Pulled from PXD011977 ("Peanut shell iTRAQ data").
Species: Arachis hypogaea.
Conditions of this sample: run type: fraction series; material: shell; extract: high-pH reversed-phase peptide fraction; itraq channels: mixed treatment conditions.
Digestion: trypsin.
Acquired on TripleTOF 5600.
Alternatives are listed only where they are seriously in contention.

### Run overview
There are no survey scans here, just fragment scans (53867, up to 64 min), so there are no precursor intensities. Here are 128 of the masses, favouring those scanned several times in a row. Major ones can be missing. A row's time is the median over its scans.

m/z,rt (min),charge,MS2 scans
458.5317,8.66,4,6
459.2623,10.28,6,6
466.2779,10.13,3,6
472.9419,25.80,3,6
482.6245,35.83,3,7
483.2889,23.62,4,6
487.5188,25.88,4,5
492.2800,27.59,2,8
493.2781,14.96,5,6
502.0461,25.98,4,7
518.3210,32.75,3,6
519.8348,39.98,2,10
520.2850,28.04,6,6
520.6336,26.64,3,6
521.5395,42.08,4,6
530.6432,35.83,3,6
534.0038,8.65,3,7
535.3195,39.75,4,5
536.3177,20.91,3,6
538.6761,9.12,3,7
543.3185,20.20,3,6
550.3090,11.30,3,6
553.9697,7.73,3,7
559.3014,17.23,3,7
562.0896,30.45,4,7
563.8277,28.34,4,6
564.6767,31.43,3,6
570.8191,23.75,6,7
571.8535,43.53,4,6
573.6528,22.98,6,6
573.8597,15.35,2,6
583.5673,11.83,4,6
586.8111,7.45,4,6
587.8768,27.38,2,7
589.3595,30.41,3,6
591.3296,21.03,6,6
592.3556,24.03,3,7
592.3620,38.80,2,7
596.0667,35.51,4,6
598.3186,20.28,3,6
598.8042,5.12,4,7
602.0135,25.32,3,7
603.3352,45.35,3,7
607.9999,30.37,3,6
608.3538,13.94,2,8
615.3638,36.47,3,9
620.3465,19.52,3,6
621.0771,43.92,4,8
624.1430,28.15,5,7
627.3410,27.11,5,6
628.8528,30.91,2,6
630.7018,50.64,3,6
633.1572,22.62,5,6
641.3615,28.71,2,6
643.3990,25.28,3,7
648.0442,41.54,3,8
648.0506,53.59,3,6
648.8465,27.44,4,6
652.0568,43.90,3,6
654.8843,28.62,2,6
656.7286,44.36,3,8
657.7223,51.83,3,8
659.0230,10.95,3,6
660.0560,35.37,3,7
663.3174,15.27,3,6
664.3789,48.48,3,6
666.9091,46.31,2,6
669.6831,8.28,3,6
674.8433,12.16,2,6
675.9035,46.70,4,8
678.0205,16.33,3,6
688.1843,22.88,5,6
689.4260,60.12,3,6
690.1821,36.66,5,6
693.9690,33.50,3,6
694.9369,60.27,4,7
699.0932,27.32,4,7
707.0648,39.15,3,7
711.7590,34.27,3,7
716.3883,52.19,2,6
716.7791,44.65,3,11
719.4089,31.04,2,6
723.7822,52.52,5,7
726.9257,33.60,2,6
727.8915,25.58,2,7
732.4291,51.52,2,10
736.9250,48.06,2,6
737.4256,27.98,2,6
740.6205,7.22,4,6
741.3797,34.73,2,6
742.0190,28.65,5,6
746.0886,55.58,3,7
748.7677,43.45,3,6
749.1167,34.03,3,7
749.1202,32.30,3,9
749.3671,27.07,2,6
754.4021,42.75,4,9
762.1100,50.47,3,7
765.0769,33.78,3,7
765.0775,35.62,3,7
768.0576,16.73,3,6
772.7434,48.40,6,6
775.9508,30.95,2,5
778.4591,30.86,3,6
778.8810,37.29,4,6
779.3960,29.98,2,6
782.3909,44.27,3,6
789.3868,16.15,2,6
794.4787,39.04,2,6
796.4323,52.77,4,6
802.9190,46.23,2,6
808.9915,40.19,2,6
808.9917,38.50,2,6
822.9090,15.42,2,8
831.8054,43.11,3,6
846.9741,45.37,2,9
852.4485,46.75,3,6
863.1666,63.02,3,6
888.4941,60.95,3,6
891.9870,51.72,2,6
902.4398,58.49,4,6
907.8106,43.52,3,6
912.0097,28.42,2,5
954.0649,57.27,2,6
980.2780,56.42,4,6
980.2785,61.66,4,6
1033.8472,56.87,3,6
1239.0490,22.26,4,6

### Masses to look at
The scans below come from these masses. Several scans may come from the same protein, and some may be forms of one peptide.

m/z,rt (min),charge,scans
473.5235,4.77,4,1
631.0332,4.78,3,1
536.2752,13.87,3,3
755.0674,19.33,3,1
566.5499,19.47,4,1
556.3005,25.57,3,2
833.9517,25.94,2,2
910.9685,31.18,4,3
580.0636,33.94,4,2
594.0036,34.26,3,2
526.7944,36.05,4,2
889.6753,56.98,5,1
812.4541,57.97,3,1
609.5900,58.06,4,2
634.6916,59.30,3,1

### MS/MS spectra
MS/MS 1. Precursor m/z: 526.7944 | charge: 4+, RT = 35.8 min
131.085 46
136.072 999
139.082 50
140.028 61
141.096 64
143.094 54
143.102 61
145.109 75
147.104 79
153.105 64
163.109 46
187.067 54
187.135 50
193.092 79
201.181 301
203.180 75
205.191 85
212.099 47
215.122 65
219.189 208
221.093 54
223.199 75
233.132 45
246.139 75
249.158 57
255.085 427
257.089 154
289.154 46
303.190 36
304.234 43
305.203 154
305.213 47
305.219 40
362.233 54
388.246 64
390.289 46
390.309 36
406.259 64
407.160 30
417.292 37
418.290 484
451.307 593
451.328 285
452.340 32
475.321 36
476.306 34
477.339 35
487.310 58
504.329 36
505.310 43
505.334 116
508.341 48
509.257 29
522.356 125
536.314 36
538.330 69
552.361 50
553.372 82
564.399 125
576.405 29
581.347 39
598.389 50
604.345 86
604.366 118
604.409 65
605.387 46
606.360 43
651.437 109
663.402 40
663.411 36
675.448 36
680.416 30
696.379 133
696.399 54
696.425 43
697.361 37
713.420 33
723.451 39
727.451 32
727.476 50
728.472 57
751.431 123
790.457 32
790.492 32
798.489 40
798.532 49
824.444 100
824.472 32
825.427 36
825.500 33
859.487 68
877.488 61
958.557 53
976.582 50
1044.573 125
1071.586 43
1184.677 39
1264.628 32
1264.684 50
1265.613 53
Assignment: [iTRAQ8plex]-LYDQYGYGIYIK[iTRAQ8plex] [high]
Ions assigned: {"b1": 418.290, "b3": 696.379, "y2": 564.399, "b4": 824.444, "a2": 553.372, "y3": 727.476, "cleaved tag": 305.213, "a1": 390.309, "b8": 1264.628}

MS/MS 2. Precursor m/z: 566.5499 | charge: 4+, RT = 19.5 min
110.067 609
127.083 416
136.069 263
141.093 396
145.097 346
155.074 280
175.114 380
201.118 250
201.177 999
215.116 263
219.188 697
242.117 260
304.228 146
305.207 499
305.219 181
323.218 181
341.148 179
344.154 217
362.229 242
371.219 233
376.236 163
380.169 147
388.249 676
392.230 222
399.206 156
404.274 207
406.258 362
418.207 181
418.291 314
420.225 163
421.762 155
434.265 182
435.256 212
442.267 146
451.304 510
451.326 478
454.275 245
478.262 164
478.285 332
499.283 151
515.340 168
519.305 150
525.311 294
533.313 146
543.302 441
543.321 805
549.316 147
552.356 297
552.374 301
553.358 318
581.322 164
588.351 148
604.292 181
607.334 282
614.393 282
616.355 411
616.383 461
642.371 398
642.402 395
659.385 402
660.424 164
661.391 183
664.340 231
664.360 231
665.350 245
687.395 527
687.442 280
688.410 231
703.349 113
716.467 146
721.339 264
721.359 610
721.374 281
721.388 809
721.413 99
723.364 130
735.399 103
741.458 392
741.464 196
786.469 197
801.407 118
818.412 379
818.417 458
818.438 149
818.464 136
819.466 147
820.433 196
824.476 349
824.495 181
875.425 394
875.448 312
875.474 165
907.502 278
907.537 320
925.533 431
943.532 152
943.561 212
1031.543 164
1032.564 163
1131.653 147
Assignment: [iTRAQ8plex]-THVVTTPGSGFGPGGEGFVR [very high]
Ions assigned: {"b2": 543.321, "y7": 721.359, "y8": 818.417, "b6-H2O": 925.533, "b4": 741.458, "b1": 406.258, "y4": 478.285, "y9": 875.448, "b2-H2O": 525.311, "a3": 614.393, "b4-H2O++": 362.229, "y6": 664.340, "b6": 943.561, "b5-H2O": 824.495, "b5++": 421.762, "b8++": 549.316, "y7-H2O": 703.349}

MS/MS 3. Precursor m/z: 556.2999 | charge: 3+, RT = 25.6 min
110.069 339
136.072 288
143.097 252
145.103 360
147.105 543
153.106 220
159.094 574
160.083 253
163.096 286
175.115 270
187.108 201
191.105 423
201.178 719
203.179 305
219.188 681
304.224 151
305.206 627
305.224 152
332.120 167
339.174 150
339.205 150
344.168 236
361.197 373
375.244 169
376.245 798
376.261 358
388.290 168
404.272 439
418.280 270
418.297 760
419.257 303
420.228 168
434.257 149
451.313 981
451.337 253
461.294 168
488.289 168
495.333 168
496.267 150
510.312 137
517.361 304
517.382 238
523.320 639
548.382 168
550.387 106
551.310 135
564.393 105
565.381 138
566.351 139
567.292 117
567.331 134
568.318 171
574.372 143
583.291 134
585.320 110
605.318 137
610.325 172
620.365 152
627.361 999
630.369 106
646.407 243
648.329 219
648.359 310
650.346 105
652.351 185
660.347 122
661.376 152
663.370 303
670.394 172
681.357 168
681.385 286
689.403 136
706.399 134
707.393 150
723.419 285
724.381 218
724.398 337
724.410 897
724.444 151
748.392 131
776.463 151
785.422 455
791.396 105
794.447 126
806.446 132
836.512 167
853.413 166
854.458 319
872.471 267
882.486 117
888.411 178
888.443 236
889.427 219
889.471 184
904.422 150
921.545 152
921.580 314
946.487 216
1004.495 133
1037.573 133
Assignment: [iTRAQ8plex]-AFFDSAPPLQNR [very high]
Ions assigned: {"y5": 627.361, "y6": 724.410, "b1": 376.245, "b2": 523.320, "b4": 785.422, "b3": 670.394, "y5-NH3": 610.325, "a2": 495.333, "y6-NH3": 707.393, "y8": 882.486}

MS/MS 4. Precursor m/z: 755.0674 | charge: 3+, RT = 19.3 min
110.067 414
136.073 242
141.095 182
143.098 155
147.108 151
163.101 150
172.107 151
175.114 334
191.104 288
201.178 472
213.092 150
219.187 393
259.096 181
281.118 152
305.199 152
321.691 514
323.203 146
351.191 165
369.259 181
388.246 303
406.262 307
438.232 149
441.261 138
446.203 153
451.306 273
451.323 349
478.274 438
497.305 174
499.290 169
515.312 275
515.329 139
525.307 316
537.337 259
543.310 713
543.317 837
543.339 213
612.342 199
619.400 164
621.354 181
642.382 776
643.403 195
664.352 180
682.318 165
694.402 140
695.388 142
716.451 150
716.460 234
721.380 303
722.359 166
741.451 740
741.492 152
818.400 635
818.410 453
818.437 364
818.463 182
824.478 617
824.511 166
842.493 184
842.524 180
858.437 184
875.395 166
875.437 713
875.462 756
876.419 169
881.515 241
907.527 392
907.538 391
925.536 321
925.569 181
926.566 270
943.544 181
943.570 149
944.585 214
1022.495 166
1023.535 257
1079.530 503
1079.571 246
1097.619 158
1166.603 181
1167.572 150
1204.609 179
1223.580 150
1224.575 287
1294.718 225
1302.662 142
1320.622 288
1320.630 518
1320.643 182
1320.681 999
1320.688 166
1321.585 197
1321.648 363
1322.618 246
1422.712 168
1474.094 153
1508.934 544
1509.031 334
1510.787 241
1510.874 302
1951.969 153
Same neutral mass as scan 2, at another charge and at about the same time. Recurring here: scan 2's b1, b2, b4, b6, y4, y6, y8 and y9.
Assignment: [iTRAQ8plex]-THVVTTPGSGFGPGGEGFVR [very high]
Ions assigned: {"b2": 543.317, "b3": 642.382, "b4": 741.451, "y9": 875.437, "b5-H2O": 824.478, "y14": 1320.630, "b3++": 321.691, "y11": 1079.530, "y8": 818.410, "y4": 478.274, "b6-H2O": 925.536, "b2-H2O": 525.307, "b1": 406.262, "b10-H2O++": 612.342, "b5": 842.493, "b6": 943.544, "b10++": 621.354, "y6": 664.352, "y10": 1022.495, "b8": 1097.619, "int PGSGF": 446.203, "y13": 1223.580, "a2": 515.329}

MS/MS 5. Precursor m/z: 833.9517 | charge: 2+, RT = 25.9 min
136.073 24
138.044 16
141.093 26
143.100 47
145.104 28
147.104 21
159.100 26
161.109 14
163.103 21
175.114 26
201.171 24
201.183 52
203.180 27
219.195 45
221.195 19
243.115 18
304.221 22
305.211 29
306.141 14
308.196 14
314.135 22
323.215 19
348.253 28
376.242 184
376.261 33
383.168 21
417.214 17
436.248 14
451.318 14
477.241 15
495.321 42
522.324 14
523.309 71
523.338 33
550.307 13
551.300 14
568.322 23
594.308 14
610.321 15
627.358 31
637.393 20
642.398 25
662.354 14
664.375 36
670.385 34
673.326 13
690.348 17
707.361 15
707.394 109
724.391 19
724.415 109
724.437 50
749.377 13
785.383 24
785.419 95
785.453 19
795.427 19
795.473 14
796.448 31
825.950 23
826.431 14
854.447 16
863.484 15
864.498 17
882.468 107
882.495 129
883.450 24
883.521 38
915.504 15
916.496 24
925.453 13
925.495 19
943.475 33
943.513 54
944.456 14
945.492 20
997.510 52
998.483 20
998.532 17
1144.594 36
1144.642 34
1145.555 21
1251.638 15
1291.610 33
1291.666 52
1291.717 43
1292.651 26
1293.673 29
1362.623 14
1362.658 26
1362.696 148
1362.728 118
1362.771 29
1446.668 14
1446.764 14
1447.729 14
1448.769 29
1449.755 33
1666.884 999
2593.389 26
The same neutral mass as scan 3, in a different charge state and at about the same time. Shared peaks include scan 3's b2, b3, b4, y5, y6 and y8.
Assignment: [iTRAQ8plex]-AFFDSAPPLQNR [very high]
Ions assigned: {"prec": 1666.884, "y6": 724.415, "y6-NH3": 707.394, "y8": 882.468, "b4": 785.419, "b2": 523.309, "y9": 997.510, "y11": 1291.666, "a2": 495.321, "y10": 1144.594, "b3": 670.385, "b6": 943.475, "y5": 627.358, "cleaved tag": 305.211, "a1": 348.253, "a3": 642.398, "y3": 417.214, "b5-H2O": 854.447, "y5-NH3": 610.321, "int PPL": 308.196}

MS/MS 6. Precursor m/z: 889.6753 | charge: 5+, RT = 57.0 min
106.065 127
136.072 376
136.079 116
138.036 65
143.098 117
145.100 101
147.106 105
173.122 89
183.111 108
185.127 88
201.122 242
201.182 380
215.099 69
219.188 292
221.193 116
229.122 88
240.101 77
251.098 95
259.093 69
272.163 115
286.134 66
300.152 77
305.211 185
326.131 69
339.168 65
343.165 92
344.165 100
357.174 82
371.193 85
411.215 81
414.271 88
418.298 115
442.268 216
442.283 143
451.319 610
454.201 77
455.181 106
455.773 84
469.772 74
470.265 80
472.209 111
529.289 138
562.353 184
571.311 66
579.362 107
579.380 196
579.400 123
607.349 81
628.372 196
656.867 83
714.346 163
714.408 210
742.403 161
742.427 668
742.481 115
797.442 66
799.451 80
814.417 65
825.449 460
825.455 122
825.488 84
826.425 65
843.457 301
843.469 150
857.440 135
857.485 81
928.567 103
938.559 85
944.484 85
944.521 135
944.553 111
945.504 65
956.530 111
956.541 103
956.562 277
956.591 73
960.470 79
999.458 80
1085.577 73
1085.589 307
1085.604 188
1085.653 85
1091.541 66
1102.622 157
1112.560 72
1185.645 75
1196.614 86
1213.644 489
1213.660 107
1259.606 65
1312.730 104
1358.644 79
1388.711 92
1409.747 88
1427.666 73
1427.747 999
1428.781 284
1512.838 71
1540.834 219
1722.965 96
Assignment: [iTRAQ8plex]-HSVNTIEQVDILSALADVALEREDFETSLSDYQK[iTRAQ8plex] [high]
Ions assigned: {"b10": 1427.747, "b4": 742.427, "y1": 451.319, "b8": 1213.644, "b7": 1085.589, "b5": 843.457, "b11": 1540.834, "b1": 442.268, "y2": 579.380, "b3": 628.372, "cleaved tag": 305.211, "y2-NH3": 562.353, "y6++": 529.289, "b5-H2O": 825.455, "int LSA": 272.163, "b9": 1312.730, "b6": 956.541, "b13-H2O": 1722.965, "b10-H2O": 1409.747, "a1": 414.271, "b30+++": 1196.614, "int IEQ": 371.193, "y5": 944.484, "b9++": 656.867, "int EQV": 357.174, "b6-NH3++": 470.265, "a8": 1185.645, "b6-H2O++": 469.772, "a11": 1512.838, "b5-NH3": 826.425, "int EQV-H2O": 339.168}

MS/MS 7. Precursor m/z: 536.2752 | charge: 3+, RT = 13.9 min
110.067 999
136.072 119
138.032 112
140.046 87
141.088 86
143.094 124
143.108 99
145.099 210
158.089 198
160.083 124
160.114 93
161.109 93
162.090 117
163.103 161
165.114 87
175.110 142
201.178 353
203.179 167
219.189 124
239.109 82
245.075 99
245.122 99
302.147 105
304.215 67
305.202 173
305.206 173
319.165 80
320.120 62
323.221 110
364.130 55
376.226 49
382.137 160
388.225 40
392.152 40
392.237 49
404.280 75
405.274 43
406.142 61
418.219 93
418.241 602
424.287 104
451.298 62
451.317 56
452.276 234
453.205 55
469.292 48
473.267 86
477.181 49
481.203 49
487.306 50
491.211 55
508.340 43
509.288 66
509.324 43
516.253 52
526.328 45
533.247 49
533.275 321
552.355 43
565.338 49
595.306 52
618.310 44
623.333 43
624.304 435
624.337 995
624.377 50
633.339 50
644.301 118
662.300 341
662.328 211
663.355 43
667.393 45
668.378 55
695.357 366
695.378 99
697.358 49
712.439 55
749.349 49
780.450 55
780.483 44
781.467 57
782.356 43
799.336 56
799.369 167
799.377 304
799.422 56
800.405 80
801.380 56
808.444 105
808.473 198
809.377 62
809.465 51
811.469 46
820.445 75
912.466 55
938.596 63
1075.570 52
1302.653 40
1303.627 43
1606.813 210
Assignment: [iTRAQ8plex]-FGDAIHEDVGSR [very high]
Ions assigned: {"b3": 624.337, "y4": 418.241, "b4": 695.357, "y6": 662.300, "y5": 533.275, "b1": 452.276, "prec": 1606.813, "y7": 799.369, "int HED": 382.137, "y6-H2O": 644.301, "b5": 808.444, "y3-NH3": 302.147, "a1": 424.287, "y2-NH3": 245.122, "b6++": 473.267, "a5": 780.450, "y8": 912.466, "int HEDV": 481.203, "y7-NH3": 782.356}

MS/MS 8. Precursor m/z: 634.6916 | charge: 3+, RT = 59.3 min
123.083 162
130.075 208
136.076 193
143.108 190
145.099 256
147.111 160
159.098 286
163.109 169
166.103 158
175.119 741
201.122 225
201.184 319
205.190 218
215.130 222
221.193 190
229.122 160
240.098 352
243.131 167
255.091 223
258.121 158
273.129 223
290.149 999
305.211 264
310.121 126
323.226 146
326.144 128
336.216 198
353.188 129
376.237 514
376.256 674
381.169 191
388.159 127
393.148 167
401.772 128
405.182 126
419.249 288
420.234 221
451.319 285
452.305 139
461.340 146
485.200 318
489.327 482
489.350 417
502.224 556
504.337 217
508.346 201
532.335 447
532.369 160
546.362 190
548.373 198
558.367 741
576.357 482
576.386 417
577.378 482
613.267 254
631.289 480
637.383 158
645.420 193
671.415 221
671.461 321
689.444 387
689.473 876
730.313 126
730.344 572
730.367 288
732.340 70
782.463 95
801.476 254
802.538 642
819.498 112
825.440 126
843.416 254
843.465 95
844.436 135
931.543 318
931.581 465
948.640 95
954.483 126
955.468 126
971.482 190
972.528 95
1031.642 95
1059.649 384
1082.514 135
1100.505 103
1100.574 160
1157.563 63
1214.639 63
Assignment: [iTRAQ8plex]-ALSILEQLVEPDDR [very high]
Ions assigned: {"y2": 290.149, "y1": 175.119, "b1": 376.256, "b5": 802.538, "y6": 730.344, "y4": 502.224, "b2": 489.327, "b3": 576.357, "b6": 931.581, "b4": 689.444, "b7": 1059.649, "y4-NH3": 485.200, "cleaved tag": 305.211, "y5-H2O": 613.267, "y7": 843.416, "a3": 548.373, "y8": 971.482, "a2": 461.340, "y9-H2O": 1082.514, "y9": 1100.505, "a7": 1031.642}

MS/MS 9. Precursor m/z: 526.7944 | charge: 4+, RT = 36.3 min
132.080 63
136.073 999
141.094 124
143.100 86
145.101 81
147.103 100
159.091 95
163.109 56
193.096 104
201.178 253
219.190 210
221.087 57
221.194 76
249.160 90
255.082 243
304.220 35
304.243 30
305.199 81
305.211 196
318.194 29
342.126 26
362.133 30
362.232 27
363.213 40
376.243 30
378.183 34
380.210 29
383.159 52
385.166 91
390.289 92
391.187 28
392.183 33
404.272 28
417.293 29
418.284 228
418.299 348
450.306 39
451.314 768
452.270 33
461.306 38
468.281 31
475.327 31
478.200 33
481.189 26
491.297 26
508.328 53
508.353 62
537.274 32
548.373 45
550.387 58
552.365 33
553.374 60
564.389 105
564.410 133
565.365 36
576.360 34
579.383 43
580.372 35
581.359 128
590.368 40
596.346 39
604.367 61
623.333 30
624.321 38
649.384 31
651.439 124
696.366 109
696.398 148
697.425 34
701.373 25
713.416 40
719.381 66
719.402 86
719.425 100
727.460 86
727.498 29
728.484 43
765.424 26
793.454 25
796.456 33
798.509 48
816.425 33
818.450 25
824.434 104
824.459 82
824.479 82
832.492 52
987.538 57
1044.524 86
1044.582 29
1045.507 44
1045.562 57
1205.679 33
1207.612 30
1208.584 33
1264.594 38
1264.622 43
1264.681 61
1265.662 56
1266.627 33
The same precursor as scan 1 and at about the same time. The peaks in common include that scan's b1, b4, b8, y2 and y3.
Assignment: [iTRAQ8plex]-LYDQYGYGIYIK[iTRAQ8plex] [very high]
Ions assigned: {"imm(Y)": 136.073, "y1": 451.314, "b1": 418.299, "cleaved tag": 305.211, "b3": 696.398, "y2": 564.410, "b2": 581.359, "y9-NH3++": 696.366, "b4": 824.434, "b6": 1044.524, "y3": 727.460, "a2": 553.374, "b8": 1264.622, "a4": 796.456, "b7": 1207.612}

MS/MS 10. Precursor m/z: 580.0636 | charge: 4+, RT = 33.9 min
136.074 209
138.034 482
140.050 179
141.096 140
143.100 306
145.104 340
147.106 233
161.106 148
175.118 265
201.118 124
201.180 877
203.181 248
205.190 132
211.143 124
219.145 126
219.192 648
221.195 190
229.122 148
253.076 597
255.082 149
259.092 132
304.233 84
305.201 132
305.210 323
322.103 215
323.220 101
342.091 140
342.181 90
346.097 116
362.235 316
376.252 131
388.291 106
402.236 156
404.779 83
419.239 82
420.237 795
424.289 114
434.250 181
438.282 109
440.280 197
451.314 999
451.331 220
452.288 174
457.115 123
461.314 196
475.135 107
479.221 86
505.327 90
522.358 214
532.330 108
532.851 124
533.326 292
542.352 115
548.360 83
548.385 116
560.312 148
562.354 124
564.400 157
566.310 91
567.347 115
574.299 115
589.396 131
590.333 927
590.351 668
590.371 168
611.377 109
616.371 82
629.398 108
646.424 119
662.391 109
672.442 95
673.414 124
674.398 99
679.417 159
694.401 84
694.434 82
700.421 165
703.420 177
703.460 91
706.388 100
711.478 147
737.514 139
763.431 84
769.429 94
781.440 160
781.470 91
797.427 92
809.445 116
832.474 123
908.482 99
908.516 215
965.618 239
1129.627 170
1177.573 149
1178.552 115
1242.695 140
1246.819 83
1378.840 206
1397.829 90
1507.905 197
Assignment: [iTRAQ8plex]-DLGIEDDDIFVSDGAK[iTRAQ8plex] [very high]
Ions assigned: {"y1": 451.314, "b1": 420.237, "b3": 590.351, "b2": 533.326, "y2": 522.358, "b4": 703.420, "y5": 781.440, "b8": 1177.573, "a3": 562.354, "b5": 832.474, "int EDDD": 475.135, "a2": 505.327, "y5-H2O": 763.431, "y4": 694.401}

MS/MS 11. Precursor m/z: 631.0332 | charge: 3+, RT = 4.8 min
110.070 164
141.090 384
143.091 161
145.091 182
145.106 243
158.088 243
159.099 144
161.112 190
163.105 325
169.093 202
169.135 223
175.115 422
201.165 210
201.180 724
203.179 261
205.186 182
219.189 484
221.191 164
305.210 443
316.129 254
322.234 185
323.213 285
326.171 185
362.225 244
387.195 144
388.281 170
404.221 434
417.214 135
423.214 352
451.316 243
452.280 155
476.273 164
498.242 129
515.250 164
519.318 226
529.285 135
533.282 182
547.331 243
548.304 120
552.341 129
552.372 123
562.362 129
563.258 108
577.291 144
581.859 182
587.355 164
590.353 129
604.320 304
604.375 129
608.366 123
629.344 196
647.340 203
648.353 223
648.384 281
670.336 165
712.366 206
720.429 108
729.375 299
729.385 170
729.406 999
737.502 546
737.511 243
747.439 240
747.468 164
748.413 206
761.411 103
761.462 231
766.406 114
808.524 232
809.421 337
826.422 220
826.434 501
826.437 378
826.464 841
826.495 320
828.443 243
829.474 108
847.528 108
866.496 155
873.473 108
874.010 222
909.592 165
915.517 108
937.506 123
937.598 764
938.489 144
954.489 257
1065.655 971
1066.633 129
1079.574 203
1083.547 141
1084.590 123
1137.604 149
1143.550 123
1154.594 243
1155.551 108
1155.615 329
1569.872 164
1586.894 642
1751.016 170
Assignment: [iTRAQ8plex]-K[iTRAQ8plex]AEQPPVEATGR [very high]
Ions assigned: {"b4": 1065.655, "b3": 937.598, "y4": 404.221, "y8": 826.437, "y8-NH3": 809.421, "y9": 954.489, "y11": 1154.594, "b1": 737.511, "y7-NH3": 712.366, "b5++": 581.859, "y7": 729.385, "a3": 909.592, "y5-H2O": 515.250, "y4-NH3": 387.195, "y10": 1083.547}

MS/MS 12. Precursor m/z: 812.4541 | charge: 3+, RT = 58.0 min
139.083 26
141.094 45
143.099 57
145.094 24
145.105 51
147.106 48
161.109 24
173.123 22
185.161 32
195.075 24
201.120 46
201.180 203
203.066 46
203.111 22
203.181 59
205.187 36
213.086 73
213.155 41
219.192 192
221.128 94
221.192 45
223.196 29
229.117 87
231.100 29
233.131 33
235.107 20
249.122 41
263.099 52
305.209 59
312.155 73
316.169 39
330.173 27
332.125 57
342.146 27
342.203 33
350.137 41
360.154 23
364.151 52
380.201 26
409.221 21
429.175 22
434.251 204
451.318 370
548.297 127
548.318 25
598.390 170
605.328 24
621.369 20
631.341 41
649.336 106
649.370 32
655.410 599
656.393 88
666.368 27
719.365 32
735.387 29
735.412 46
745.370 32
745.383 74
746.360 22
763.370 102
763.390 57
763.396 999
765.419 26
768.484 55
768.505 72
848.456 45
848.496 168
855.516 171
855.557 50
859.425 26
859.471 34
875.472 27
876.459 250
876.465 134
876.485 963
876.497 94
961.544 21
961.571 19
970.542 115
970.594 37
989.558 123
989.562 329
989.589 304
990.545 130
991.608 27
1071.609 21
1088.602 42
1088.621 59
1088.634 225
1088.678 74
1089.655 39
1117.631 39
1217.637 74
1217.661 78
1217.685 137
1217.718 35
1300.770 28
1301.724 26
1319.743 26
Assignment: [iTRAQ8plex]-ENTNIIVETFDSLGFK[iTRAQ8plex] [very high]
Ions assigned: {"y3": 655.410, "y1": 451.318, "b1": 434.251, "y5": 855.516, "y2": 598.390, "b5": 876.465, "b2": 548.297, "b6": 989.558, "y6": 970.542, "b3": 649.336, "b8": 1217.661, "b4-H2O": 745.383, "cleaved tag": 305.209, "b7": 1088.621, "b4": 763.390, "y4": 768.484, "int TFD": 364.151, "b3-H2O": 631.341, "y7": 1117.631, "int IVE": 342.203, "a4": 735.387, "b4-NH3": 746.360, "b7-NH3": 1071.609}

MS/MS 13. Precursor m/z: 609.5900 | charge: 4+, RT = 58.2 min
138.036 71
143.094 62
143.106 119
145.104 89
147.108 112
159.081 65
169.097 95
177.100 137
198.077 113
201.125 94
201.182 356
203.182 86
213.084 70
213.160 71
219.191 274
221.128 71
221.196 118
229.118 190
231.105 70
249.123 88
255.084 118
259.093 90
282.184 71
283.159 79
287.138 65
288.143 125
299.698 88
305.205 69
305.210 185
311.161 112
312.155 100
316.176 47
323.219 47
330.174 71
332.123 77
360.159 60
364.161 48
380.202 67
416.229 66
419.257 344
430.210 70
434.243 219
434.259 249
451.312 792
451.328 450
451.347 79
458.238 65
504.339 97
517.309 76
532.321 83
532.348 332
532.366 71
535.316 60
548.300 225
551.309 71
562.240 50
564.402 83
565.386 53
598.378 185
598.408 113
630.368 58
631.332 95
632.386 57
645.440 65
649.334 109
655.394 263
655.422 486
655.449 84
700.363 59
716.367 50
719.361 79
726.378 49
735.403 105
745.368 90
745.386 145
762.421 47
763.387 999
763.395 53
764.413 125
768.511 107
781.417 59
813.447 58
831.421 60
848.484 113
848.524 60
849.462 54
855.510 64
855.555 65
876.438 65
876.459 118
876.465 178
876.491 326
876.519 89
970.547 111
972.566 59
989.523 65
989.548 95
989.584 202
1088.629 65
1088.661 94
The same neutral mass as scan 12, in a different charge state and at about the same time. Recurring here: that scan's b5, b6, b7, y1, y2, y3, y5 and y6.
Assignment: [iTRAQ8plex]-ENTNIIVETFDSLGFK[iTRAQ8plex] [very high]
Ions assigned: {"b4": 763.387, "y1": 451.312, "y5-H2O++": 419.257, "y3": 655.394, "b1": 434.259, "b2": 548.300, "cleaved tag": 305.210, "y2": 598.378, "b5": 876.465, "b4-H2O": 745.386, "y6": 970.547, "b3": 649.334, "b6": 989.548, "b3-H2O": 631.332, "y2++": 299.698, "b7": 1088.629, "y5": 855.510}

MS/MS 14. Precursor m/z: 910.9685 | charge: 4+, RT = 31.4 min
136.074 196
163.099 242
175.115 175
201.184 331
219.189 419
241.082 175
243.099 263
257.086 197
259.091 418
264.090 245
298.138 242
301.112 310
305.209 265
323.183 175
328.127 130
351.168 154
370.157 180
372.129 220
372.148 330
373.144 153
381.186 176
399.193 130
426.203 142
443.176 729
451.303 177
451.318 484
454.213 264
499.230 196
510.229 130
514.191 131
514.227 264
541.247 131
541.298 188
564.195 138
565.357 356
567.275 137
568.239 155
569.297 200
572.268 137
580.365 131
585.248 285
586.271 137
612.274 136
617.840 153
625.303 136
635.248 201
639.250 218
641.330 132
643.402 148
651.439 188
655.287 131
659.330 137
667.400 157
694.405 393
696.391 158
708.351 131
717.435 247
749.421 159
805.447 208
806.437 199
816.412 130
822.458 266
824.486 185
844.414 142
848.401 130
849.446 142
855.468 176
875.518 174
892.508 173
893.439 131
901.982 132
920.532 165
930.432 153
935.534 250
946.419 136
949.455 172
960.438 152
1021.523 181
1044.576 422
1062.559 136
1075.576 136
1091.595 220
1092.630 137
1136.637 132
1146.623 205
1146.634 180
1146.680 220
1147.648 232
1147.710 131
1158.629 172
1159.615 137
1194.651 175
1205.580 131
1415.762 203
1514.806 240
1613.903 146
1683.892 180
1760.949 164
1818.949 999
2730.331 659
Assignment: [Acetyl]-AEEAAASETSATVAQPAETVAVVGTVNPTEHEK[iTRAQ8plex] [high]
Ions assigned: {"b4": 443.176, "y1": 451.318, "y6": 1044.576, "b3": 372.148, "b6": 585.248, "b5": 514.227, "b2": 243.099, "y3": 717.435, "y11": 1514.806, "y18++": 1091.595, "y19-H2O++": 1146.623, "y10": 1415.762, "y14++": 892.508, "y7": 1158.629, "y12": 1613.903, "y2": 580.365}

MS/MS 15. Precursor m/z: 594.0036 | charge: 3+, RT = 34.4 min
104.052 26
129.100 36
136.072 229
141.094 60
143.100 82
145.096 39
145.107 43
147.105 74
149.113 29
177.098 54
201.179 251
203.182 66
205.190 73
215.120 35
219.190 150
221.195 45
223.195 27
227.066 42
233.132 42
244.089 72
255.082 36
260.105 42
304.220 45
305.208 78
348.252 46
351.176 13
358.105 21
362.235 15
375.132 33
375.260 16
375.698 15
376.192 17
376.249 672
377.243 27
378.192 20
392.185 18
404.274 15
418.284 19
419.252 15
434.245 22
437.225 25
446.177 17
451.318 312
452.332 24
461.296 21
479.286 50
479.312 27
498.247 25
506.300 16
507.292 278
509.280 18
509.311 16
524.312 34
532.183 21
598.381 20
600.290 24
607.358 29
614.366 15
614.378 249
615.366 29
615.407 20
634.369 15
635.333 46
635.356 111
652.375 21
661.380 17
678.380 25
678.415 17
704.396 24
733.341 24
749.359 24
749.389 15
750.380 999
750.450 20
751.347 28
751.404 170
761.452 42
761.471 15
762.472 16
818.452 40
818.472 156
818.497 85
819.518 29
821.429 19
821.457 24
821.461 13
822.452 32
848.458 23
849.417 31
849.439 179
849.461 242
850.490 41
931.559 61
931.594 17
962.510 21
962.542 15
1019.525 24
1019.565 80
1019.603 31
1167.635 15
Assignment: [iTRAQ8plex]-AMQDVIGFYK[iTRAQ8plex] [very high]
Ions assigned: {"b4": 750.380, "b1": 376.249, "y1": 451.318, "b2": 507.292, "y2": 614.378, "b5": 849.439, "y4": 818.472, "b3": 635.356, "b7": 1019.565, "y5": 931.559, "a2": 479.286, "a1": 348.252, "y3": 761.452, "int MQ": 260.105, "int MQD": 375.132, "a3": 607.358, "imm(M)": 104.052, "a5": 821.457, "b4-NH3": 733.341, "b6": 962.542}

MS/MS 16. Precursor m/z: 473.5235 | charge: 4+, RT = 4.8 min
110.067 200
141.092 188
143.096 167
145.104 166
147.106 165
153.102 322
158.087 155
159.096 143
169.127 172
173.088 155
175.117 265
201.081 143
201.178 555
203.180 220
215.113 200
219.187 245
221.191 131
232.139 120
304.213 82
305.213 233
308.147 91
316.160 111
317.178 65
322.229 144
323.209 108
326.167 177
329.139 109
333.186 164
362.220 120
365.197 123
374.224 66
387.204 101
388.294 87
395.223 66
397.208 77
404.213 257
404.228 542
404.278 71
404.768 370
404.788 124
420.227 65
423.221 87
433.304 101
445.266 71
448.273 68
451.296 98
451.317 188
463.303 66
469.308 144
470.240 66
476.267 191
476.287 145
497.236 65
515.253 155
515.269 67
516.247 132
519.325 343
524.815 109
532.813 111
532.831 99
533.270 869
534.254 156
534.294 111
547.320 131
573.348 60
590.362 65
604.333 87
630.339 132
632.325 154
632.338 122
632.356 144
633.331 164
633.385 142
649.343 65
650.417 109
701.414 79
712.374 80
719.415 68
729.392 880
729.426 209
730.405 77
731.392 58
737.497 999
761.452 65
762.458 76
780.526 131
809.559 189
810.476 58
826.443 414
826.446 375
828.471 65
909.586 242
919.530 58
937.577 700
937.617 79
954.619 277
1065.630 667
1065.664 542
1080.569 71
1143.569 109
The same neutral mass as scan 11, in a different charge state and at about the same time. The peaks in common include that scan's b3, b4, y4, y7 and y8.
Assignment: [iTRAQ8plex]-K[iTRAQ8plex]AEQPPVEATGR [very high]
Ions assigned: {"y7": 729.392, "y5": 533.270, "b3": 937.577, "y4": 404.228, "b4": 1065.664, "y8": 826.443, "y1": 175.117, "a3": 909.586, "cleaved tag": 305.213, "y2-NH3": 215.113, "y3": 333.186, "y5-H2O": 515.253, "b3++": 469.308, "y5-NH3": 516.247, "y7++": 365.197, "y6": 632.338, "y2": 232.139, "y3-NH3": 316.160, "b4-NH3++": 524.815, "y4-NH3": 387.204, "y7-NH3": 712.374, "int PVEA": 397.208, "b5-NH3++": 573.348}

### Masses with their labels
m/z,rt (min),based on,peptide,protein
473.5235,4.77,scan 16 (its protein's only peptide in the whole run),[iTRAQ8plex]-K[iTRAQ8plex]AEQPPVEATGR,Selenoprotein H (A0A445CVW9) (rests on one peptide)
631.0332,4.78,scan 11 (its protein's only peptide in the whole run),[iTRAQ8plex]-K[iTRAQ8plex]AEQPPVEATGR,Selenoprotein H (A0A445CVW9) (rests on one peptide)
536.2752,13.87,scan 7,[iTRAQ8plex]-FGDAIHEDVGSR,Eukaryotic translation initiation factor 3 subunit G (A0A445D8K7)
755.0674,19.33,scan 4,[iTRAQ8plex]-THVVTTPGSGFGPGGEGFVR,Aminotransferase class I/classII large domain-containing protein (A0A445E7W0)
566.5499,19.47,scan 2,[iTRAQ8plex]-THVVTTPGSGFGPGGEGFVR,Aminotransferase class I/classII large domain-containing protein (A0A445E7W0)
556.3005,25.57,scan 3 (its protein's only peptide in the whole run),[iTRAQ8plex]-AFFDSAPPLQNR,DNA/pantothenate metabolism flavoprotein C-terminal domain-containing protein (A0A445A2K1) (rests on one peptide)
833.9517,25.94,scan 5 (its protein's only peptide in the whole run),[iTRAQ8plex]-AFFDSAPPLQNR,DNA/pantothenate metabolism flavoprotein C-terminal domain-containing protein (A0A445A2K1) (rests on one peptide)
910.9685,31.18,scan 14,[Acetyl]-AEEAAASETSATVAQPAETVAVVGTVNPTEHEK[iTRAQ8plex],Tetratricopeptide SHNi-TPR domain-containing protein (A0A444WST1)
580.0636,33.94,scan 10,[iTRAQ8plex]-DLGIEDDDIFVSDGAK[iTRAQ8plex],Aminotransferase class I/classII large domain-containing protein (A0A445E7W0)
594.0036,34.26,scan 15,[iTRAQ8plex]-AMQDVIGFYK[iTRAQ8plex],Aminotransferase class I/classII large domain-containing protein (A0A445E7W0)
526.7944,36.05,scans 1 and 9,[iTRAQ8plex]-LYDQYGYGIYIK[iTRAQ8plex],PLAT domain-containing protein (A0A445B8Z9)
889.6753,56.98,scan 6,[iTRAQ8plex]-HSVNTIEQVDILSALADVALEREDFETSLSDYQK[iTRAQ8plex],Tetratricopeptide SHNi-TPR domain-containing protein (A0A444WST1)
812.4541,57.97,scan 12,[iTRAQ8plex]-ENTNIIVETFDSLGFK[iTRAQ8plex],Aminotransferase class I/classII large domain-containing protein (A0A445E7W0)
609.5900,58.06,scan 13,[iTRAQ8plex]-ENTNIIVETFDSLGFK[iTRAQ8plex],Aminotransferase class I/classII large domain-containing protein (A0A445E7W0)
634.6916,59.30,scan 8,[iTRAQ8plex]-ALSILEQLVEPDDR,Tetratricopeptide SHNi-TPR domain-containing protein (A0A444WST1)

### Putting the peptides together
- Scans 2, 4, 10, 12, 13 and 15: 4 peptides of Aminotransferase class I/classII large domain-containing protein (Ahy_A02g005786, A0A445E7W0). These scans cover residues 338-353, 554-579 and 609-628 of its 656 residues.
- Scans 6, 8 and 14: 3 peptides of Tetratricopeptide SHNi-TPR domain-containing protein (Ahy_Scaffold1g106863, A0A444WST1). These scans cover residues 2-34 and 227-274 of its 471 residues.